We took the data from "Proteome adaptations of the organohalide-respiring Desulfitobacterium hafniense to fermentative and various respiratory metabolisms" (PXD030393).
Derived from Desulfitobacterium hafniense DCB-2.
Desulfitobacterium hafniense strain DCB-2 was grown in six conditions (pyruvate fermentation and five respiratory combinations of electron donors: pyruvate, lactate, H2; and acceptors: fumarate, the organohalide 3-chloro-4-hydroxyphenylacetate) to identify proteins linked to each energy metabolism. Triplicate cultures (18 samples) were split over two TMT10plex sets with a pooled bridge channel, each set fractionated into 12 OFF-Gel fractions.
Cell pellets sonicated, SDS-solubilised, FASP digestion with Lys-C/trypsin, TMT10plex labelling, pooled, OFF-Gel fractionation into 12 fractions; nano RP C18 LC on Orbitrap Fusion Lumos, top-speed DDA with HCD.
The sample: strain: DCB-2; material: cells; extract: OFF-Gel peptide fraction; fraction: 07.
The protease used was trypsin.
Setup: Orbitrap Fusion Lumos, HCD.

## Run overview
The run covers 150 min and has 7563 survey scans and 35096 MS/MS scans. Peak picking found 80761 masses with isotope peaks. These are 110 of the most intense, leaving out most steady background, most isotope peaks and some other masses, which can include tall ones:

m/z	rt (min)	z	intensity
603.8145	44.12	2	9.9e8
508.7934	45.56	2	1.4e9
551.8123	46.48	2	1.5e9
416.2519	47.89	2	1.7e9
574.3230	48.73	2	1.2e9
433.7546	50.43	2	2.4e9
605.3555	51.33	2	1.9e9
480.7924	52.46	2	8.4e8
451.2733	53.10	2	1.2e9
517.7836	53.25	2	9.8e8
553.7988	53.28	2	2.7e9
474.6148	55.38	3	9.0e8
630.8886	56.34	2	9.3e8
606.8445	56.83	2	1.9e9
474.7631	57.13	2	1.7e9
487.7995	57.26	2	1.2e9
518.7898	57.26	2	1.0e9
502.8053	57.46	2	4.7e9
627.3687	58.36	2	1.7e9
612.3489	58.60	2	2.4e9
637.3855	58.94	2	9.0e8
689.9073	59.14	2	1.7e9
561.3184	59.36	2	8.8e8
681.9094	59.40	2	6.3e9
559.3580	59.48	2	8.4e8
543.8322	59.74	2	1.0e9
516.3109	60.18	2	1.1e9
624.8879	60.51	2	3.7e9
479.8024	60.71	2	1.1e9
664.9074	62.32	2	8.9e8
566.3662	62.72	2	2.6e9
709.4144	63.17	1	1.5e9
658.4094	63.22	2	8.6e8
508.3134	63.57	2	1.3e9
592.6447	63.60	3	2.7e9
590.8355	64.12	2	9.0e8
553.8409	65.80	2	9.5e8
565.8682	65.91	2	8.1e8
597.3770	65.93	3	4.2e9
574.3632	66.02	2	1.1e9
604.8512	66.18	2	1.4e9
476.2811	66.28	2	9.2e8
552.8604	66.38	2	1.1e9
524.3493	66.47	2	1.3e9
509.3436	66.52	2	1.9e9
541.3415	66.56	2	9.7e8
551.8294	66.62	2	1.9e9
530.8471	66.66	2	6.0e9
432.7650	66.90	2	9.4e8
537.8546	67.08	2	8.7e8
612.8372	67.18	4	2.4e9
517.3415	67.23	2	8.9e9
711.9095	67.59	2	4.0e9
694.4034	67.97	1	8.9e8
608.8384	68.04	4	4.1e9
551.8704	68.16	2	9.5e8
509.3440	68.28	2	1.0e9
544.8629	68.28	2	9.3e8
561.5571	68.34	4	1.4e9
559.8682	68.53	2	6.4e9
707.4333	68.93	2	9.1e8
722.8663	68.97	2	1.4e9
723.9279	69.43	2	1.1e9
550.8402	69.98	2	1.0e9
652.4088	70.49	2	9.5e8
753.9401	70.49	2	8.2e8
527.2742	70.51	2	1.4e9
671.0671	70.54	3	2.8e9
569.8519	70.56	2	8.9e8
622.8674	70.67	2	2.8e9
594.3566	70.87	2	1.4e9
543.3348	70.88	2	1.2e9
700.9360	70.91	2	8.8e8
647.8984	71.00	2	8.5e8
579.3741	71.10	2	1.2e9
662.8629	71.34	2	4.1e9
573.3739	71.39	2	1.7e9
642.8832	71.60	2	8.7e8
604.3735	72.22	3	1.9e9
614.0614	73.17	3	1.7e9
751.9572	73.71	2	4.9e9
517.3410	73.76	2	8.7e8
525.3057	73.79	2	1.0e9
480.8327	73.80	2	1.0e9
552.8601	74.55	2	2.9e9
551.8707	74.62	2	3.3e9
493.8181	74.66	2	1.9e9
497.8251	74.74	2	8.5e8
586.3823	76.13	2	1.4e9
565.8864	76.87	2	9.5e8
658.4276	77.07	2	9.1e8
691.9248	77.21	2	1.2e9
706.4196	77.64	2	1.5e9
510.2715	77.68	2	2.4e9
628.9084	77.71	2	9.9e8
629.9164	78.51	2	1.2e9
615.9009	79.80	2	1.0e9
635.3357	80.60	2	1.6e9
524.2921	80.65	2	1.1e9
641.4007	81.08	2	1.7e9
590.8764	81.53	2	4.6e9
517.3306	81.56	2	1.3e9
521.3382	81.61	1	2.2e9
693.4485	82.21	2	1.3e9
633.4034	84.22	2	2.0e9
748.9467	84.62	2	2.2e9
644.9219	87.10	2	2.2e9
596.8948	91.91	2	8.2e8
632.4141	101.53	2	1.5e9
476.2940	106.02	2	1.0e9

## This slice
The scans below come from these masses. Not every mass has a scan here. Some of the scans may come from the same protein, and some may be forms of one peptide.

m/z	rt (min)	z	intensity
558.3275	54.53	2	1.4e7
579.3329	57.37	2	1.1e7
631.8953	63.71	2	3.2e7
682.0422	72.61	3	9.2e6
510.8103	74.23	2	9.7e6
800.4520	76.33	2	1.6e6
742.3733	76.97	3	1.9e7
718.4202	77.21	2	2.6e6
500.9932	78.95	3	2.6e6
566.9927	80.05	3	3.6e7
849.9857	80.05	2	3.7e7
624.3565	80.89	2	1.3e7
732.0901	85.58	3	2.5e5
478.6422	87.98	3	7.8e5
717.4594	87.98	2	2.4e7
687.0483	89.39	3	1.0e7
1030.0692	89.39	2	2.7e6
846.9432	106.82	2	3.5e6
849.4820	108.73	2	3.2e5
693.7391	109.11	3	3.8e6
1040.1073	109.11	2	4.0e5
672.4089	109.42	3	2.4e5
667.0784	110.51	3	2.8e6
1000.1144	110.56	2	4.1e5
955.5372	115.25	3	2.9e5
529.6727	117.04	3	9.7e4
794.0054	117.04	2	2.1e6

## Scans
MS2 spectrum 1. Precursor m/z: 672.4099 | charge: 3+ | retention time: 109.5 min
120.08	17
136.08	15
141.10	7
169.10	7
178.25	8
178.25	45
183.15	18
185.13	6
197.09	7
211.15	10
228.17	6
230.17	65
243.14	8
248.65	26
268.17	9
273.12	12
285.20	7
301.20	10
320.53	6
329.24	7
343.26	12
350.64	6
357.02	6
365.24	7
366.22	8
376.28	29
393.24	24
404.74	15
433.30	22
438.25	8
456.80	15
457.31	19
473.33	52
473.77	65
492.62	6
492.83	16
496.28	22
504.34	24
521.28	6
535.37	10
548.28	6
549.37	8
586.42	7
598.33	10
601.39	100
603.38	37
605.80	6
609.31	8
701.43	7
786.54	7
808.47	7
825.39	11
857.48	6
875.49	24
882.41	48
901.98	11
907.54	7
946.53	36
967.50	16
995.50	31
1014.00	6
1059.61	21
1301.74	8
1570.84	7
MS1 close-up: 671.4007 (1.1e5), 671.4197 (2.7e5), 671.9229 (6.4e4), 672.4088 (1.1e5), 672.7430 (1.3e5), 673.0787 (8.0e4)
Match: no peptide assigned

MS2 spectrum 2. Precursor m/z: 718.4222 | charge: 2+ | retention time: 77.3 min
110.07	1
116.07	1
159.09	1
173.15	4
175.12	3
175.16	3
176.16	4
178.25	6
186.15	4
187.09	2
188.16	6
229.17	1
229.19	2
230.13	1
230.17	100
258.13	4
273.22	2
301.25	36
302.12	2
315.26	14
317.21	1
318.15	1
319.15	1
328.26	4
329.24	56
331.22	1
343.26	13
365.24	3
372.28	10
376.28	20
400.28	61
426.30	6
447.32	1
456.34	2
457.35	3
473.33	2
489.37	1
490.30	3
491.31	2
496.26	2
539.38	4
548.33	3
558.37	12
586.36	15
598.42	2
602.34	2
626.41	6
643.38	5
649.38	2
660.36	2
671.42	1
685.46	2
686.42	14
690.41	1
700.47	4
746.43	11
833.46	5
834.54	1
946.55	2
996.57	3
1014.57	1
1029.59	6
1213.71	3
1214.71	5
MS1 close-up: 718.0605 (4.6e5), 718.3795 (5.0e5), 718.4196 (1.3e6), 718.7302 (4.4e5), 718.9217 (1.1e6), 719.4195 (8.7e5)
Match: (+229.16)-IM(+15.99)LSPTGDK(+229.16) - 99%
Ion assignments:
230.17: cleaved tag
376.28: y1
315.26: a1
686.42: precursor-CH4SO(2+)
343.26: b1
746.43: y5
426.30: b2-CH4SO
626.41: b4-CH4SO
1029.59: y8-CH4SO
833.46: y6
539.38: b3-CH4SO
490.30: b2
548.33: y3
996.57: b8-CH4SO
946.55: y7
491.31: y2
649.38: y4
690.41: b4

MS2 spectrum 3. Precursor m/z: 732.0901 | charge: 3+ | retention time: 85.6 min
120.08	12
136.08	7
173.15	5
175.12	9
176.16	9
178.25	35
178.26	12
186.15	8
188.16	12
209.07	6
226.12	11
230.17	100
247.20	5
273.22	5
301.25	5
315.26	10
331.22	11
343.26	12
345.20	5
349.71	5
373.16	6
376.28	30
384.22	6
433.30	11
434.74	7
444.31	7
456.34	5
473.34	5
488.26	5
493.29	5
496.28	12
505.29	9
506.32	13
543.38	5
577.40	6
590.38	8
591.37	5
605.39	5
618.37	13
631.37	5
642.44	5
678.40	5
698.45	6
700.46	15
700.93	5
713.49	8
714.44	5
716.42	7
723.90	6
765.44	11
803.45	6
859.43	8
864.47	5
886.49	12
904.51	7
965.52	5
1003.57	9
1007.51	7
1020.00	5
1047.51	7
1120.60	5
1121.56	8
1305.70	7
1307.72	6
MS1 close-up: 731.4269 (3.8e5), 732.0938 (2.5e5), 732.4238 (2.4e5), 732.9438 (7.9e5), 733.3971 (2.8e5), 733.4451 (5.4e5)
Match: (+229.16)-IANSTSTVLITGESGTGK(+229.16) - 99%
Ion assignments:
230.17: cleaved tag
376.28: y1
343.26: b1
886.49: b7-H2O
433.30: y2
315.26: a1
1003.57: b8
904.51: b7
716.42: b5
803.45: b6
678.40: y5
965.52: y8
864.47: y7
591.37: y4

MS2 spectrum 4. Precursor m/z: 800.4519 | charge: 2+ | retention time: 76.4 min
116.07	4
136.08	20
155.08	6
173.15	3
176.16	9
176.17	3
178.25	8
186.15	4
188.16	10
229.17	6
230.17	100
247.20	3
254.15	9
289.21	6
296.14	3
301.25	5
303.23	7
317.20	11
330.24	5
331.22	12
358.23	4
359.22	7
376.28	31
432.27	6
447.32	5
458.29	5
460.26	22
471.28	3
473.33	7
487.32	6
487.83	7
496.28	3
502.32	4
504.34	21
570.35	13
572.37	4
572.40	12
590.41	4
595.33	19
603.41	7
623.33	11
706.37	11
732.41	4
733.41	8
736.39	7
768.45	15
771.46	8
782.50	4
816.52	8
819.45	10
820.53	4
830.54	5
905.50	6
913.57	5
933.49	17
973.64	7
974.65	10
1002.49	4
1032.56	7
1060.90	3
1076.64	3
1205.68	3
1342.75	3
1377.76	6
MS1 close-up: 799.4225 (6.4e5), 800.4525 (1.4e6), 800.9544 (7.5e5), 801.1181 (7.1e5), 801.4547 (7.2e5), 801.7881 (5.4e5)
Match: (+229.16)-TEYM(+15.99)LNVGAK(+229.16) - 95%
Ion assignments:
230.17: cleaved tag
376.28: y1
460.26: b2
504.34: y3
136.08: imm(Y)
595.33: a3
933.49: b6-CH4SO
768.45: precursor-CH4SO(2+)
331.22: b1
706.37: b4-CH4SO
623.33: b3
819.45: b5-CH4SO
1032.56: b7-CH4SO
303.23: a1
603.41: y4
432.27: a2
830.54: y6
913.57: y7-CH4SO
447.32: y2
1205.68: y9-CH4SO
1076.64: y8-CH4SO

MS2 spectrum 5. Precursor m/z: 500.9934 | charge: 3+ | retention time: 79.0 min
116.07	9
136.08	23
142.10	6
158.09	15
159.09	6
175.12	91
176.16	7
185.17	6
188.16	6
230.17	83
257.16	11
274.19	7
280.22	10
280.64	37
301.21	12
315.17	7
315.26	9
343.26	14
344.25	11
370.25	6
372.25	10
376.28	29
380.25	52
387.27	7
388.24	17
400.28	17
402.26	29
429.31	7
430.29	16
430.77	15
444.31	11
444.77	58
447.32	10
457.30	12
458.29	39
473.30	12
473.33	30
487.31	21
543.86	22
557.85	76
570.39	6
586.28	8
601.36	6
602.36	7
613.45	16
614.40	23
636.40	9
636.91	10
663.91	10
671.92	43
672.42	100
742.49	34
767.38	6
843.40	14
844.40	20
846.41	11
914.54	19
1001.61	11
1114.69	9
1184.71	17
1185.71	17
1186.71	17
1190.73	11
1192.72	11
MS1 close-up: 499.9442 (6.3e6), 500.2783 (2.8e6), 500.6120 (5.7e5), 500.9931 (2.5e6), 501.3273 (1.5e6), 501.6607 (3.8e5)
Match: (+229.16)-K(+229.16)GDELLLVR - 99%
Ion assignments:
175.12: y1
230.17: cleaved tag
557.85: b6(2+)
444.77: b4(2+)
380.25: b3(2+)
742.49: y6
614.40: b7(2+)
914.54: y8
613.45: y5
158.09: y1-NH3
257.16: y2-NH3
1001.61: b5
1114.69: b6
387.27: y3
274.19: y2
370.25: y3-NH3

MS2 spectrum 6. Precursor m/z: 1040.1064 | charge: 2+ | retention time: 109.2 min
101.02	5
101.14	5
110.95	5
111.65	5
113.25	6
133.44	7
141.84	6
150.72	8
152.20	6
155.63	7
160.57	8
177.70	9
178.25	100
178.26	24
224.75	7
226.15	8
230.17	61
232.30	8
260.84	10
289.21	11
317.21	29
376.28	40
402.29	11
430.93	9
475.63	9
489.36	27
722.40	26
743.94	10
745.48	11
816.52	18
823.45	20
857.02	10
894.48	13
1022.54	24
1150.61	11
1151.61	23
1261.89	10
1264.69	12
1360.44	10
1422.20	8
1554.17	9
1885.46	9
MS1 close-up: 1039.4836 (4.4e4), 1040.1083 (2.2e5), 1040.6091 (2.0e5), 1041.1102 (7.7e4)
Match: (+229.16)-SIYETAQQLAQQIK(+229.16) - 99%
Ion assignments:
230.17: cleaved tag
376.28: y1
317.21: b1
489.36: y2
722.40: b4
1022.54: b7
823.45: b5
816.52: y5
894.48: b6
1150.61: b8
289.21: a1
745.48: y4
402.29: a2
743.94: y11(2+)

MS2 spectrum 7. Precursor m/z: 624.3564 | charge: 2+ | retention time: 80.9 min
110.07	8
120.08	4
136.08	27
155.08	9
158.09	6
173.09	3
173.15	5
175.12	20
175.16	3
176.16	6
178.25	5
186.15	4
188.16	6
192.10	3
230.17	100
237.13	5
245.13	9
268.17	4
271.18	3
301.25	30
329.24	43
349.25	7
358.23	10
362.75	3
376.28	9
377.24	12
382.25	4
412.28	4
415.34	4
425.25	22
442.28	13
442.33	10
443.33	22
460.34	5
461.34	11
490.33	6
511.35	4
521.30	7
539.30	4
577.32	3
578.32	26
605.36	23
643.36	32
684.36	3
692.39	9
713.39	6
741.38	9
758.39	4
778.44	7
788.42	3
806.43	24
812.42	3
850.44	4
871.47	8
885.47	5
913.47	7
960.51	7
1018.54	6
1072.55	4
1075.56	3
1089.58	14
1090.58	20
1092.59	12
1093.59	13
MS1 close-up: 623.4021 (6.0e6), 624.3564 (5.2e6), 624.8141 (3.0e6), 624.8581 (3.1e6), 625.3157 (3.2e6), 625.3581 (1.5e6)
Match: (+229.16)-FLDSNPGLR - 99%
Ion assignments:
230.17: cleaved tag
643.36: y6
806.43: b5
605.36: b3
425.25: y4-NH3
175.12: y1
442.28: y4
377.24: b1
692.39: b4
871.47: y8
778.44: a5
349.25: a1
960.51: b7
158.09: y1-NH3
490.33: b2
885.47: b6-H2O
758.39: y7
539.30: y5-NH3
268.17: PGL internal
120.08: imm(F)
788.42: b5-H2O
271.18: y2-NH3

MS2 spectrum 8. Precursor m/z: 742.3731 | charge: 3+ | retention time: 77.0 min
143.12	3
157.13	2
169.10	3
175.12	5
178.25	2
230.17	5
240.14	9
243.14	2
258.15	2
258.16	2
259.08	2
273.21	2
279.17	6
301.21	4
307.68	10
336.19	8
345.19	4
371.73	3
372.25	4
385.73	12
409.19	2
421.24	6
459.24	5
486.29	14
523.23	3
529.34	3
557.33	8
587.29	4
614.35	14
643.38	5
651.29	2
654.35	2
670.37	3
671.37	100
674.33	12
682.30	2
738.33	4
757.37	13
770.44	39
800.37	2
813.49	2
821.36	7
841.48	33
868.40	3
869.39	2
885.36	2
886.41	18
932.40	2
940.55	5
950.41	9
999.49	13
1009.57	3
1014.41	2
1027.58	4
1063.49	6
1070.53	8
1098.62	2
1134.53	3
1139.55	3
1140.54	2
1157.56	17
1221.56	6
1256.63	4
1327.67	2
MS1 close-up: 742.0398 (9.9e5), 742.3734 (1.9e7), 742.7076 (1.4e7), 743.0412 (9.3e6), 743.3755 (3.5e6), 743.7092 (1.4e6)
Match: (+229.16)-AANAGGVAVSALEM(+15.99)SQNSM(+15.99)R - 99%
Ion assignments:
671.37: b6
770.44: b7
841.48: b8
486.29: b3
614.35: b5
674.33: y6-CH4SO
950.41: y8-CH4SO
240.14: AVS-H2O internal
557.33: b4
821.36: y7-CH4SO
1221.56: y11-CH4SO
1063.49: y9-CH4SO
230.17: cleaved tag
940.55: b9
175.12: y1
459.24: y4-CH4SO
643.38: a6
301.21: b1
738.33: y6
587.29: y5-CH4SO
345.19: y3-CH4SO
1027.58: b10
372.25: b2
523.23: y4
1009.57: b10-H2O
1134.53: y10-CH4SO
529.34: a4
258.16: y2-CH4SO
1014.41: y8
409.19: y3
243.14: LE internal
651.29: y5
813.49: a8
1098.62: b11
885.36: y7
258.15: AVS internal
654.35: b6-NH3
273.21: a1

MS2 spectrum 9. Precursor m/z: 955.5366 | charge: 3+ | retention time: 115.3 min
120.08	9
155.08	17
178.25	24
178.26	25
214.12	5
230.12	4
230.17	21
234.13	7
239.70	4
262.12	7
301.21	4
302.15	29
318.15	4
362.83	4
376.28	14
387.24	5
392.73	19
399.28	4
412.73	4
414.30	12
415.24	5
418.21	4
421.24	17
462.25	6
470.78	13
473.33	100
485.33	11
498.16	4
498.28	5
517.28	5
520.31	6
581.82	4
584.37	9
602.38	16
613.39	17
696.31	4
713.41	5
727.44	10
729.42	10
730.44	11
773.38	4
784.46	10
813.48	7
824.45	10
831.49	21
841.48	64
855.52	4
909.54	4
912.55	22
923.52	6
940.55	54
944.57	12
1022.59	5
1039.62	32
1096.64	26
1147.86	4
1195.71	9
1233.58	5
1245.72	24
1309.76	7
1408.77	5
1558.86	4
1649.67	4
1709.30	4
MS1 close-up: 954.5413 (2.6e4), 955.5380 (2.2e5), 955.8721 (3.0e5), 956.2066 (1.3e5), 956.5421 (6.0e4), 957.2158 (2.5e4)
Match: (+229.16)-ALAQNGGVVGVNFYPGFLTQEPK(+229.16) - 99%
Ion assignments:
473.33: y2
841.48: b7
940.55: b8
1039.62: b9
302.15: PGF internal
1096.64: b10
1245.72: y9
912.55: a8
230.17: cleaved tag
831.49: y5
613.39: b4
155.08: PG internal
602.38: y3
376.28: y1
944.57: y6
414.30: b2
485.33: b3
730.44: y4
784.46: b6
727.44: b5
824.45: b7-NH3
584.37: y3-H2O
120.08: imm(F)
1195.71: b11
1309.76: b12
234.13: NF-CO internal
262.12: NF internal
813.48: y5-H2O
923.52: b8-NH3
1022.59: b9-NH3
415.24: PGFL internal
713.41: y4-NH3
214.12: VN internal
1408.77: y10
230.12: TQ internal
318.15: YPG internal
418.21: GVNF internal
301.21: b1

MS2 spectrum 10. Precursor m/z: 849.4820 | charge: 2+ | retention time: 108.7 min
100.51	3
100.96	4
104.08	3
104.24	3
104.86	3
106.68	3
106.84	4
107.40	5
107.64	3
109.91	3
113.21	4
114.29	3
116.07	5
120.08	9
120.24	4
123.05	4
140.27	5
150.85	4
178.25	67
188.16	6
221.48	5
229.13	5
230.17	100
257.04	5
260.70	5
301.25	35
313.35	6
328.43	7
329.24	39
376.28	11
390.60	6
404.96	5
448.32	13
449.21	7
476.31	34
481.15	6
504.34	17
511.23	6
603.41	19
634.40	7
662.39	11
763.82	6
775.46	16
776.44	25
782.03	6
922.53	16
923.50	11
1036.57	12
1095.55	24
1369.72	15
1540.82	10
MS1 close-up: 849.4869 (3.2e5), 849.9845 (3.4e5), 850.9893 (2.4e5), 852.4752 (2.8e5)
Match: (+229.16)-VFWNFGDVQK(+229.16) - 99%
Ion assignments:
230.17: cleaved tag
329.24: b1
301.25: a1
476.31: b2
776.44: b4
1095.55: b7
603.41: y3
504.34: y2
775.46: y5
922.53: y6
1369.72: y9
448.32: a2
1036.57: y7
376.28: y1
923.50: b5
662.39: b3
120.08: imm(F)
634.40: a3

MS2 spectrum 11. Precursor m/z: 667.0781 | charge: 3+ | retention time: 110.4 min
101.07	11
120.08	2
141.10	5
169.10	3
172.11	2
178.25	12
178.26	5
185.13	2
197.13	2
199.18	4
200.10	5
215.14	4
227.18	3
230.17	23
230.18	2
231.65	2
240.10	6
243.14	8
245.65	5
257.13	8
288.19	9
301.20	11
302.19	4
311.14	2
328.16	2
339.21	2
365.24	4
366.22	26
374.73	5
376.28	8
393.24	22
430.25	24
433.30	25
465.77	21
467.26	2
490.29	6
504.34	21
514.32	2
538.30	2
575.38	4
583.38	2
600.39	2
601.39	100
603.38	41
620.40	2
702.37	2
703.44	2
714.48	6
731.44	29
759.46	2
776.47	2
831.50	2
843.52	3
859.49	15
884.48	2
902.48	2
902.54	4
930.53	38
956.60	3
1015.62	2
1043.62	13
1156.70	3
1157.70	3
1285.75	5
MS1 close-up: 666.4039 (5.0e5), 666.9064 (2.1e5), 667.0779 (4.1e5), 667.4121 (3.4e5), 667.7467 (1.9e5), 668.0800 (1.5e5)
Match: (+229.16)-YPIQQAILEIPAGK(+229.16) - 99%
Ion assignments:
601.39: y4
603.38: b3
930.53: b6
731.44: b4
433.30: y2
230.17: cleaved tag
393.24: b1
504.34: y3
859.49: b5
1043.62: b7
101.07: imm(Q)
301.20: y4(2+)
257.13: QQ internal
243.14: LE internal
376.28: y1
714.48: y5
490.29: b2
200.10: QA internal
1285.75: b9
141.10: PA-CO internal
215.14: LE-CO internal
199.18: IL-CO internal
575.38: a3
902.54: a6
365.24: a1
843.52: y6
1157.70: b8 iso1
1156.70: b8
169.10: PA internal
956.60: y7
227.18: IL internal
831.50: a5
538.30: PIQQA internal
467.26: PIQQ internal
703.44: a4
172.11: QA-CO internal
1015.62: a7
339.21: PIQ internal
583.38: y4-H2O
328.16: QQA internal
185.13: AI internal

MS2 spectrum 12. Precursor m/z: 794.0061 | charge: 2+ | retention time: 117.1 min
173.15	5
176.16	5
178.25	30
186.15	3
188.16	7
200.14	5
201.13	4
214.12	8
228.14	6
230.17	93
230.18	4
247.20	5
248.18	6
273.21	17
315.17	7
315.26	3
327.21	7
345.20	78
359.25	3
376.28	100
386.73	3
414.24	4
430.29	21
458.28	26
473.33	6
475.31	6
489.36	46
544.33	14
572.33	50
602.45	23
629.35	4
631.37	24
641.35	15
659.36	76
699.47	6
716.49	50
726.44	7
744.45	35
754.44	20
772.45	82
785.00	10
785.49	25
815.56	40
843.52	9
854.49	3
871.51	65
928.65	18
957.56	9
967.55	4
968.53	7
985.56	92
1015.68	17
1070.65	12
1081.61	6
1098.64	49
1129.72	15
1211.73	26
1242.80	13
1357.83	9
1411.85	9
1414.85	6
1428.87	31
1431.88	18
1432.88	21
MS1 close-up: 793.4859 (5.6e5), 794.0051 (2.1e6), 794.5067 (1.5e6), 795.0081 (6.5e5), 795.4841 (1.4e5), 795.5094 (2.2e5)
Match: (+229.16)-DLNSLVNLIK(+229.16) - 99%
Ion assignments:
376.28: y1
230.17: cleaved tag
985.56: b7
772.45: b5
345.20: b1
659.36: b4
871.51: b6
716.49: y4
572.33: b3
1098.64: b8
489.36: y2
815.56: y5
744.45: a5
458.28: b2
1211.73: b9
785.49: precursor-NH3(2+)
631.37: a4
602.45: y3
430.29: a2
754.44: b5-H2O
928.65: y6
1015.68: y7
641.35: b4-H2O
1129.72: y8
544.33: a3
1242.80: y9
1070.65: a8
785.00: precursor-H2O(2+)
957.56: a7
843.52: a6
214.12: VN internal
968.53: b7-NH3
315.17: LNS internal
327.21: LVN internal
699.47: y4-NH3
228.14: LN internal
1081.61: b8-NH3
200.14: LN-CO internal
201.13: SL internal
967.55: b7-H2O
414.24: NSLV internal
359.25: y1-NH3
854.49: b6-NH3

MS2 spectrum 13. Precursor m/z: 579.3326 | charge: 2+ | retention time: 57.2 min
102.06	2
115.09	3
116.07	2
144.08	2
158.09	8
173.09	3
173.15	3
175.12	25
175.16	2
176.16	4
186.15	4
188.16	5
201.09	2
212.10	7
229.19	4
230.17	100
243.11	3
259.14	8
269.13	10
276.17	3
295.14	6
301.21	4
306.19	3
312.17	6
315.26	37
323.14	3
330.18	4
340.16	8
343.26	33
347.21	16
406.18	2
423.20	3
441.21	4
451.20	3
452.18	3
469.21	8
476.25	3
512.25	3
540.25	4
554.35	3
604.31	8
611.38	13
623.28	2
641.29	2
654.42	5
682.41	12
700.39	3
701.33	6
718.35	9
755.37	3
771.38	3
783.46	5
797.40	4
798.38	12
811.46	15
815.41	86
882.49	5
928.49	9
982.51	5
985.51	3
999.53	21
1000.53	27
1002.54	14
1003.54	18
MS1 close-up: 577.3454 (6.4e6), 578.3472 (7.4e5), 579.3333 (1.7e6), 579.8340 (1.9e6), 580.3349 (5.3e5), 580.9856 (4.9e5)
Match: (+229.16)-LPNGAEATR - 99%
Ion assignments:
230.17: cleaved tag
815.41: y8
315.26: a1
343.26: b1
175.12: y1
347.21: y3
811.46: b6
611.38: b4
798.38: y8-NH3
682.41: b5
269.13: PNG internal
718.35: y7
604.31: y6
259.14: y2-NH3
158.09: y1-NH3
469.21: PNGAE internal
340.16: PNGA internal
212.10: PN internal
701.33: y7-NH3
882.49: b7
654.42: a5
783.46: a6
797.40: y8-H2O
330.18: y3-NH3
540.25: PNGAEA internal
276.17: y2
243.11: NGA internal
173.09: AT internal
554.35: b3
476.25: y4
102.06: imm(E)
201.09: AE internal

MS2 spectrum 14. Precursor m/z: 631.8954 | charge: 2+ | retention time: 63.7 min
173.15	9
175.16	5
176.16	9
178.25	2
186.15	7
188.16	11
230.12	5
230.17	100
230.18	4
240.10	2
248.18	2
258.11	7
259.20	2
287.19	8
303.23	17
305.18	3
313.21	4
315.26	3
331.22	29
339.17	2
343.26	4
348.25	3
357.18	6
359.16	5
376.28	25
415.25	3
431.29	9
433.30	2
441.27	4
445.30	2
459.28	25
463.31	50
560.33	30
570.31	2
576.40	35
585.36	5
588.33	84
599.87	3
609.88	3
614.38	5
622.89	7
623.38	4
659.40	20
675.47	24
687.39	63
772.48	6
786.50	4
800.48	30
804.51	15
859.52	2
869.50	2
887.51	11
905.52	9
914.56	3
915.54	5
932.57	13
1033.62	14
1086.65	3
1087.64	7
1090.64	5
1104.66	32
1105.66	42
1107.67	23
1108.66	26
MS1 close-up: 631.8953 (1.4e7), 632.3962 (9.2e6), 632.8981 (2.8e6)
Match: (+229.16)-TQEVISK(+229.16) - 99%
Ion assignments:
230.17: cleaved tag
588.33: b3
687.39: b4
463.31: y2
576.40: y3
800.48: b5
560.33: a3
331.22: b1
376.28: y1
459.28: b2
675.47: y4
659.40: a4
303.23: a1
804.51: y5
932.57: y6
887.51: b6
431.29: a2
622.89: precursor-H2O(2+)
258.11: QE internal
772.48: a5
357.18: QEV internal
915.54: y6-NH3
230.12: QE-CO internal
441.27: b2-H2O
623.38: precursor-NH3(2+)
786.50: y5-H2O
914.56: y6-H2O
339.17: QEV-H2O internal
240.10: QE-H2O internal
570.31: b3-H2O
869.50: b6-H2O
859.52: a6
445.30: y2-H2O

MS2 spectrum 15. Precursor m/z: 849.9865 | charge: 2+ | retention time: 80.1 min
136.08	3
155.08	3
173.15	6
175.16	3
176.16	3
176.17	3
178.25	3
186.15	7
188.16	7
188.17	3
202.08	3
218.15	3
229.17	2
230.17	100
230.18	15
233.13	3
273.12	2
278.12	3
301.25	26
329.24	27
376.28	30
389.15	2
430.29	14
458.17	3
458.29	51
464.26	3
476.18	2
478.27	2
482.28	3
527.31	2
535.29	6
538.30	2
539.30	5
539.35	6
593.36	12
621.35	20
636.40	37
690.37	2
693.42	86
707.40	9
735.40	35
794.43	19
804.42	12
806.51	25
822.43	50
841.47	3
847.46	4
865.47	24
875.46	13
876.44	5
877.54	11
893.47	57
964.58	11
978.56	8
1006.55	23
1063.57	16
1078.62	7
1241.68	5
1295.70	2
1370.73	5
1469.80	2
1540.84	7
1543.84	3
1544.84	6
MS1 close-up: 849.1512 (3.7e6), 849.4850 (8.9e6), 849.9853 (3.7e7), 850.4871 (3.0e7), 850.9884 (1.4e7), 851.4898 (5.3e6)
Match: (+229.16)-VEYNSAIGPYK(+229.16) - 99%
Ion assignments:
230.17: cleaved tag
693.42: y4
893.47: b6
458.29: b2
822.43: b5
636.40: y3
735.40: b4
376.28: y1
329.24: b1
301.25: a1
806.51: y5
865.47: a6
1006.55: b7
621.35: b3
794.43: a5
1063.57: b8
430.29: a2
875.46: b6-H2O
593.36: a3
804.42: b5-H2O
877.54: y6
964.58: y7
707.40: a4
978.56: a7
1078.62: y8
539.35: y2
1241.68: y9
1370.73: y10
876.44: b6-NH3
155.08: GP internal
136.08: imm(Y)
841.47: precursor-NH3(2+)
202.08: NS internal
278.12: YN internal
273.12: NSA internal

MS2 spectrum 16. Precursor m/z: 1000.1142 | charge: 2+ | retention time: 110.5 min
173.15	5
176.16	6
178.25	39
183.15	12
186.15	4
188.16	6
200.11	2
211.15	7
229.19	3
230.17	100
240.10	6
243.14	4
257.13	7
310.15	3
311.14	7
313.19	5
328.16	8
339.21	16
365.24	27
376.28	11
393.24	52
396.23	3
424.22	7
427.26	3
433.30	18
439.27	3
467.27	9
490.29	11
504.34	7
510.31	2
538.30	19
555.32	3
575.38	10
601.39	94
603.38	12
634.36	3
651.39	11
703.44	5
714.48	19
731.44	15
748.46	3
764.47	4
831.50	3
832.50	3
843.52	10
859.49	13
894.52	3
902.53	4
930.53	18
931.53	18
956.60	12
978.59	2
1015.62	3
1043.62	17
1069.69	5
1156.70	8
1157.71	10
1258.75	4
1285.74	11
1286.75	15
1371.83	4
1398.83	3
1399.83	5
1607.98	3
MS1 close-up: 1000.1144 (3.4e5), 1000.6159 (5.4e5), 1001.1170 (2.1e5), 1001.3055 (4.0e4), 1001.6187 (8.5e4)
The same neutral mass as scan 11, at another charge and at about the same time. The peaks in common include that scan's b9, y1, y2, y3, y4, y5, y6 and y7.
Match: (+229.16)-YPIQQAILEIPAGK(+229.16) - 99%
Ion assignments:
230.17: cleaved tag
601.39: y4
393.24: b1
365.24: a1
714.48: y5
538.30: PIQQA internal
931.53: b6 iso1
433.30: y2
930.53: b6
1043.62: b7
339.21: PIQ internal
1286.75: b9 iso1
731.44: b4
859.49: b5
183.15: PI-CO internal
603.38: b3
956.60: y7
1285.74: b9
651.39: PIQQAI internal
490.29: b2
376.28: y1
575.38: a3
843.52: y6
1157.71: b8 iso1
467.27: PIQQ internal
1156.70: b8
328.16: QQA internal
257.13: QQ internal
211.15: PI internal
504.34: y3
313.19: QAI internal
703.44: a4
1069.69: y8
1399.83: b10 iso1
902.53: a6
243.14: LE internal
1398.83: b10
427.26: AILE internal
1015.62: a7
831.50: a5
200.11: QA internal

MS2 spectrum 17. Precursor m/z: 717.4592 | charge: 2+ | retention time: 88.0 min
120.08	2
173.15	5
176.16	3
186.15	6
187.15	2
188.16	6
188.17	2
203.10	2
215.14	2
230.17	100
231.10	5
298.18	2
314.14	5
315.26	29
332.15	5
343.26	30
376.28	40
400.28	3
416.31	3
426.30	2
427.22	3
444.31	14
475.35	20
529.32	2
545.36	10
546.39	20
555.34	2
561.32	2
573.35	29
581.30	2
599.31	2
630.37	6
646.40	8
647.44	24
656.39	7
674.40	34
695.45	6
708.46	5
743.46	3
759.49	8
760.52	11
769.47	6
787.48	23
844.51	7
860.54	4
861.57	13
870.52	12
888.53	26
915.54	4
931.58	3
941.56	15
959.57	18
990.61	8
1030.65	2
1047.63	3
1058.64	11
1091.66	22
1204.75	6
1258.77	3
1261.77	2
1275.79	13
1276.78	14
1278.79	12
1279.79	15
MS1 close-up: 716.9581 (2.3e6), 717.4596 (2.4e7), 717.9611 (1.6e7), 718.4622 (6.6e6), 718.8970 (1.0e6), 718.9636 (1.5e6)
Match: (+229.16)-ITETLTAVK(+229.16) - 99%
Ion assignments:
230.17: cleaved tag
376.28: y1
674.40: b4
343.26: b1
573.35: b3
315.26: a1
888.53: b6
647.44: y4
787.48: b5
1091.66: y8
546.39: y3
475.35: y2
959.57: b7
941.56: b7-H2O
444.31: b2
861.57: y6
870.52: b6-H2O
760.52: y5
1058.64: b8
545.36: a3
990.61: y7
646.40: a4
759.49: a5
656.39: b4-H2O
769.47: b5-H2O
231.10: TE internal
332.15: TET internal
314.14: TET-H2O internal
708.46: precursor-H2O(2+)
860.54: a6
931.58: a7
416.31: a2
215.14: TL internal
555.34: b3-H2O
187.15: TL-CO internal
426.30: b2-H2O
203.10: TE-CO internal
1030.65: a8

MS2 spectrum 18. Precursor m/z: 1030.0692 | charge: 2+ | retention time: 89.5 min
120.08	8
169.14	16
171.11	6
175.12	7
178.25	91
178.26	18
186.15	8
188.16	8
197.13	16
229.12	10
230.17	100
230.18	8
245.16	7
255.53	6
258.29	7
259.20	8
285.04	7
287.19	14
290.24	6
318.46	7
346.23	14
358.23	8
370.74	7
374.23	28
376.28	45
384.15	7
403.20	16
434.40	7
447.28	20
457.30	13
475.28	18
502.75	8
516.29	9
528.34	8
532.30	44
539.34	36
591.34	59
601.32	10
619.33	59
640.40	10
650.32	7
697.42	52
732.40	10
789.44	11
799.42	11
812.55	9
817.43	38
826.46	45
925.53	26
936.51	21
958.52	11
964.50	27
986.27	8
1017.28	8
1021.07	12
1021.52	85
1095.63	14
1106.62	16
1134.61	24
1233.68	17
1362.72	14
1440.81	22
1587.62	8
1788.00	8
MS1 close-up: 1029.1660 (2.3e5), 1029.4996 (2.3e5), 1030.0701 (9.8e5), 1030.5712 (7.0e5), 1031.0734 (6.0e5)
Match: (+229.16)-GSTGSPTFGIVEGTYK(+229.16) - 99%
Ion assignments:
230.17: cleaved tag
1021.52: b9
591.34: a5
619.33: b5
697.42: y4
826.46: y5
376.28: y1
532.30: b4
817.43: b7
539.34: y2
374.23: b2
964.50: b8
925.53: y6
1134.61: b10
1440.81: y11
936.51: a8
447.28: a3
475.28: b3
1233.68: b11
1106.62: a10
403.20: PTFG internal
1095.63: y8
1362.72: b12
346.23: a2
287.19: b1
1021.07: precursor-H2O(2+)
789.44: a7
799.42: b7-H2O
640.40: y3
601.32: b5-H2O
229.12: VE internal
516.29: PTFGI internal
259.20: a1
120.08: imm(F)
171.11: GI internal

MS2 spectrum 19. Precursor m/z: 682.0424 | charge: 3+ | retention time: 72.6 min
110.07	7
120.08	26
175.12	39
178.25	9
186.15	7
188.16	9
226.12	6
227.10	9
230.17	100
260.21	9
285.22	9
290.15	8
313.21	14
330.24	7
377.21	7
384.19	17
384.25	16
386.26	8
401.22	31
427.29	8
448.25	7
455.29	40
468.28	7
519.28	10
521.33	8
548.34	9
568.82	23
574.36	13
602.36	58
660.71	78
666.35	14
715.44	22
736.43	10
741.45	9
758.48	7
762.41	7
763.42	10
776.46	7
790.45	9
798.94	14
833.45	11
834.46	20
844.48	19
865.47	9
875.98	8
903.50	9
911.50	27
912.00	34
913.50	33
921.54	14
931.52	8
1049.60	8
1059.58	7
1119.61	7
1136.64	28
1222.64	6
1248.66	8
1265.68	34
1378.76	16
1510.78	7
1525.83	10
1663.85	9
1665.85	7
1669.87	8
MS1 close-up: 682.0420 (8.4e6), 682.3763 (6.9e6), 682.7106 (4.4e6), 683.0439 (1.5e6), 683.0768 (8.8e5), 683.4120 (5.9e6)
Match: (+229.16)-M(+15.99)AAFIESQYK(+229.16)PER - 99%
Ion assignments:
230.17: cleaved tag
660.71: precursor-CH4SO(3+)
602.36: b4-CH4SO
455.29: b3-CH4SO
175.12: y1
1265.68: y8
401.22: y3
1136.64: y7
120.08: imm(F)
568.82: y7(2+)
715.44: b5-CH4SO
834.46: y12(2+)
844.48: b6-CH4SO
384.19: y3-NH3
1378.76: y9
384.25: b2-CH4SO
666.35: b4
798.94: y11(2+)
921.54: y5
519.28: b3
736.43: SQYK(+229.16) internal
1525.83: y10
763.42: y10(2+)
741.45: y4-NH3
1248.66: y8-NH3
290.15: AAF internal
931.52: b7-CH4SO
1049.60: y6
758.48: y4
1119.61: y7-NH3
1059.58: b8-CH4SO
377.21: b1
448.25: b2
1222.64: b9-CH4SO

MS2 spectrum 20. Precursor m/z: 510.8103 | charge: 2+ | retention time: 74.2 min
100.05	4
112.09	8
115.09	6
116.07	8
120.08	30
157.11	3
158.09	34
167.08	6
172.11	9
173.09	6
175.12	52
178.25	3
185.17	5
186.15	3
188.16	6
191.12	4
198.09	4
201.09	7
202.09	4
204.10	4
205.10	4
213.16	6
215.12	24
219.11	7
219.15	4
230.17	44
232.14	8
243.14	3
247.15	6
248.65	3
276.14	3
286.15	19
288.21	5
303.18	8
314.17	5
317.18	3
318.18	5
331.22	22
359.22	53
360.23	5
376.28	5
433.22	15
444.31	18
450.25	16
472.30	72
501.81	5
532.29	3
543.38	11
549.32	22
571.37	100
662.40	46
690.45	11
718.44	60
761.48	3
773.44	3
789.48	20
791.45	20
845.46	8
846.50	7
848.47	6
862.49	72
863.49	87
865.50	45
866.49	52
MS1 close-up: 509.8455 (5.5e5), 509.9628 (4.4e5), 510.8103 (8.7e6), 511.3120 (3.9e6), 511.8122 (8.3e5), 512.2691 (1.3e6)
Match: (+229.16)-EIVFAGR - 99%
Ion assignments:
571.37: b3
472.30: b2
718.44: b4
359.22: b1
175.12: y1
662.40: y6
230.17: cleaved tag
158.09: y1-NH3
120.08: imm(F)
215.12: y2-NH3
549.32: y5
331.22: a1
789.48: b5
286.15: y3-NH3
444.31: a2
450.25: y4
433.22: y4-NH3
543.38: a3
690.45: a4
303.18: y3
232.14: y2
112.09: imm(R-NH3)
846.50: b6
219.11: FA internal
213.16: IV internal
247.15: VF internal
185.17: IV-CO internal
360.23: IVF internal
318.18: VFA internal
501.81: precursor-H2O(2+)
191.12: FA-CO internal
219.15: VF-CO internal
761.48: a5
532.29: y5-NH3
276.14: FAG internal
157.11: y1-H2O

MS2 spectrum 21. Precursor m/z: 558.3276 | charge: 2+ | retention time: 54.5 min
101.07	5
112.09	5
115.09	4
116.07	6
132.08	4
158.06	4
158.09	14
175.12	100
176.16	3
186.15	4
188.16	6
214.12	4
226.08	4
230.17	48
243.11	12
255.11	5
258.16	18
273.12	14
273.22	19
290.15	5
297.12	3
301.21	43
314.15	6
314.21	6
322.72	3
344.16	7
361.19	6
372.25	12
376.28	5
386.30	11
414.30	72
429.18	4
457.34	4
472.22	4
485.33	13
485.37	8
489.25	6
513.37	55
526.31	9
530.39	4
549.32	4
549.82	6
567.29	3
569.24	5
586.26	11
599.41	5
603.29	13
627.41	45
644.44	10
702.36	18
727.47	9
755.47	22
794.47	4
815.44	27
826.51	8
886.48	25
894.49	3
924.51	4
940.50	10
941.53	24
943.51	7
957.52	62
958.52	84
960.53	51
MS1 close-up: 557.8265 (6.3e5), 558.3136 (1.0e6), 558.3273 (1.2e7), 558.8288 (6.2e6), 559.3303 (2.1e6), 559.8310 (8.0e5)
Match: (+229.16)-ALVNQADR - 99%
Ion assignments:
175.12: y1
414.30: b2
513.37: b3
230.17: cleaved tag
627.41: b4
301.21: b1
815.44: y7
941.53: b7
755.47: b5
273.22: a1
702.36: y6
158.09: y1-NH3
273.12: y2-NH3
603.29: y5
243.11: NQ internal
386.30: a2
586.26: y5-NH3
727.47: a5
826.51: b6
485.37: a3
344.16: y3-NH3
314.15: NQA internal
549.82: precursor-NH3(2+)
489.25: y4
361.19: y3
101.07: imm(Q)
112.09: imm(R-NH3)
290.15: y2
599.41: a4
549.32: precursor-H2O(2+)
924.51: b7-NH3
429.18: NQAD internal
214.12: VN internal
472.22: y4-NH3

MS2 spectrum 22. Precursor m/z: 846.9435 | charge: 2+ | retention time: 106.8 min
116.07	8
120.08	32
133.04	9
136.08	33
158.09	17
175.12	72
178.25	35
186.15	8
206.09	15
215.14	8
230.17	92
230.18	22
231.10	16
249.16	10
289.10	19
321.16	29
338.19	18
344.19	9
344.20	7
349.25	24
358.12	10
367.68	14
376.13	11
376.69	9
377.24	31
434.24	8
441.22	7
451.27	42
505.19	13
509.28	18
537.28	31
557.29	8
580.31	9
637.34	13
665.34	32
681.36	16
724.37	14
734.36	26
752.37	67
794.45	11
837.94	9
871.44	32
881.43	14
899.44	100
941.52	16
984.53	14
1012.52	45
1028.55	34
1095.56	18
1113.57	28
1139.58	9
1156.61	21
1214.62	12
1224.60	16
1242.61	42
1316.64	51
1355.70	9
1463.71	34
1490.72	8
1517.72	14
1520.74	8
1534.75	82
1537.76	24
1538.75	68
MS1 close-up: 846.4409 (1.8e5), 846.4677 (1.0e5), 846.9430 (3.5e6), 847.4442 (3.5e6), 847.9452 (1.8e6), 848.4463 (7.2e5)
Match: (+229.16)-FC(+57.02)QSFITELYR - 99%
Ion assignments:
899.44: b5
230.17: cleaved tag
175.12: y1
752.37: b4
1316.64: y10
1012.52: b6
1242.61: b8
451.27: y3
1028.55: y8
136.08: imm(Y)
871.44: a5
665.34: b3
120.08: imm(F)
377.24: b1
537.28: b2
321.16: y2-NH3
1113.57: b7
734.36: b4-H2O
349.25: a1
1156.61: y9
289.10: C(+57.02)Q internal
1095.56: b7-H2O
338.19: y2
509.28: a2
158.09: y1-NH3
681.36: y5
1224.60: b8-H2O
231.10: TE internal
941.52: y7
881.43: b5-H2O
724.37: a4
984.53: a6
637.34: a3
1214.62: a8
794.45: y6
376.13: C(+57.02)QS internal
358.12: C(+57.02)QS-H2O internal
837.94: precursor-H2O(2+)
344.19: ITE internal
133.04: imm(C(cam))
1355.70: b9
580.31: y4
1139.58: y9-NH3
215.14: IT internal
434.24: y3-NH3

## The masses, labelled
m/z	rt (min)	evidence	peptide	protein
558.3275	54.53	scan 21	(+229.16)-ALVNQADR	AAA ATPase central domain protein (B8G2H7)
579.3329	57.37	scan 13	(+229.16)-LPNGAEATR	NUDIX hydrolase (B8FQ21)
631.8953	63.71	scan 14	(+229.16)-TQEVISK(+229.16)	AAA ATPase central domain protein (B8G2H7)
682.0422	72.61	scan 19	(+229.16)-M(+15.99)AAFIESQYK(+229.16)PER	Membrane dipeptidase (B8G062)
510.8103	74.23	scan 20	(+229.16)-EIVFAGR	NUDIX hydrolase (B8FQ21)
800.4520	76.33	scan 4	(+229.16)-TEYM(+15.99)LNVGAK(+229.16)	Sigma54 specific transcriptional regulator, Fis family (B8FYR4)
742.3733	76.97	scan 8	(+229.16)-AANAGGVAVSALEM(+15.99)SQNSM(+15.99)R	Glutamate dehydrogenase (B8G0B1)
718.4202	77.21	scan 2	(+229.16)-IM(+15.99)LSPTGDK(+229.16)	Sigma54 specific transcriptional regulator, Fis family (B8FYR4)
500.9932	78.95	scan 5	(+229.16)-K(+229.16)GDELLLVR	NUDIX hydrolase (B8FQ21)
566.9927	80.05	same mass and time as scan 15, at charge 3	(+229.16)-VEYNSAIGPYK(+229.16)	Glutamate dehydrogenase (B8G0B1)
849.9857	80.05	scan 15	(+229.16)-VEYNSAIGPYK(+229.16)	Glutamate dehydrogenase (B8G0B1)
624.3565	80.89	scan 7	(+229.16)-FLDSNPGLR	AAA ATPase central domain protein (B8G2H7)
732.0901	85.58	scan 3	(+229.16)-IANSTSTVLITGESGTGK(+229.16)	Sigma54 specific transcriptional regulator, Fis family (B8FYR4)
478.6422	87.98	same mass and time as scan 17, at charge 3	(+229.16)-ITETLTAVK(+229.16)	nuoC
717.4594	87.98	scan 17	(+229.16)-ITETLTAVK(+229.16)	nuoC
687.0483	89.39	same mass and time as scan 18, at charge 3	(+229.16)-GSTGSPTFGIVEGTYK(+229.16)	Cell shape-determining protein MreC (B8FVF3)
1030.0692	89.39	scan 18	(+229.16)-GSTGSPTFGIVEGTYK(+229.16)	Cell shape-determining protein MreC (B8FVF3)
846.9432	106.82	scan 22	(+229.16)-FC(+57.02)QSFITELYR	Glutamate dehydrogenase (B8G0B1)
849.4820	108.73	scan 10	(+229.16)-VFWNFGDVQK(+229.16)	Cell shape-determining protein MreC (B8FVF3)
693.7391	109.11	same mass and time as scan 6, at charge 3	(+229.16)-SIYETAQQLAQQIK(+229.16)	DSY2926
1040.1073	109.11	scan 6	(+229.16)-SIYETAQQLAQQIK(+229.16)	DSY2926
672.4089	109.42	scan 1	no label	-
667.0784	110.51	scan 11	(+229.16)-YPIQQAILEIPAGK(+229.16)	NUDIX hydrolase (B8FQ21)
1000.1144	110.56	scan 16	(+229.16)-YPIQQAILEIPAGK(+229.16)	NUDIX hydrolase (B8FQ21)
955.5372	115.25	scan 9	(+229.16)-ALAQNGGVVGVNFYPGFLTQEPK(+229.16)	Membrane dipeptidase (B8G062)
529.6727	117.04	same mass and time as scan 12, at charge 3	(+229.16)-DLNSLVNLIK(+229.16)	AAA ATPase central domain protein (B8G2H7)
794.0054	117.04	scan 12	(+229.16)-DLNSLVNLIK(+229.16)	AAA ATPase central domain protein (B8G2H7)

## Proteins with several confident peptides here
- Scans 2, 3 and 4: 3 peptides of Sigma54 specific transcriptional regulator, Fis family (Dhaf_2964, B8FYR4). These scans cover residues 200-208, 213-222 and 285-302 of its 590 residues.
- Scans 5, 11, 13, 16 and 20: 4 peptides of NUDIX hydrolase (Dhaf_3464, B8FQ21). These scans cover residues 26-32, 43-51, 66-74 and 78-91 of its 190 residues.
- Scans 7, 12, 14 and 21: 4 peptides of AAA ATPase central domain protein (Dhaf_3309, B8G2H7). These scans cover residues 369-378, 449-455, 511-519 and 585-592 of its 617 residues.
- Scans 8, 15 and 22: 3 peptides of Glutamate dehydrogenase (Dhaf_4852, B8G0B1). These scans cover residues 79-89, 143-153 and 367-386 of its 444 residues.
- Scans 9 and 19: 2 peptides of Membrane dipeptidase (Dhaf_3100, B8G062). These scans cover residues 48-60 and 215-237 of its 315 residues.
- Scans 10 and 18: 2 peptides of Cell shape-determining protein MreC (Dhaf_4350, B8FVF3). These scans cover residues 66-75 and 191-206 of its 288 residues.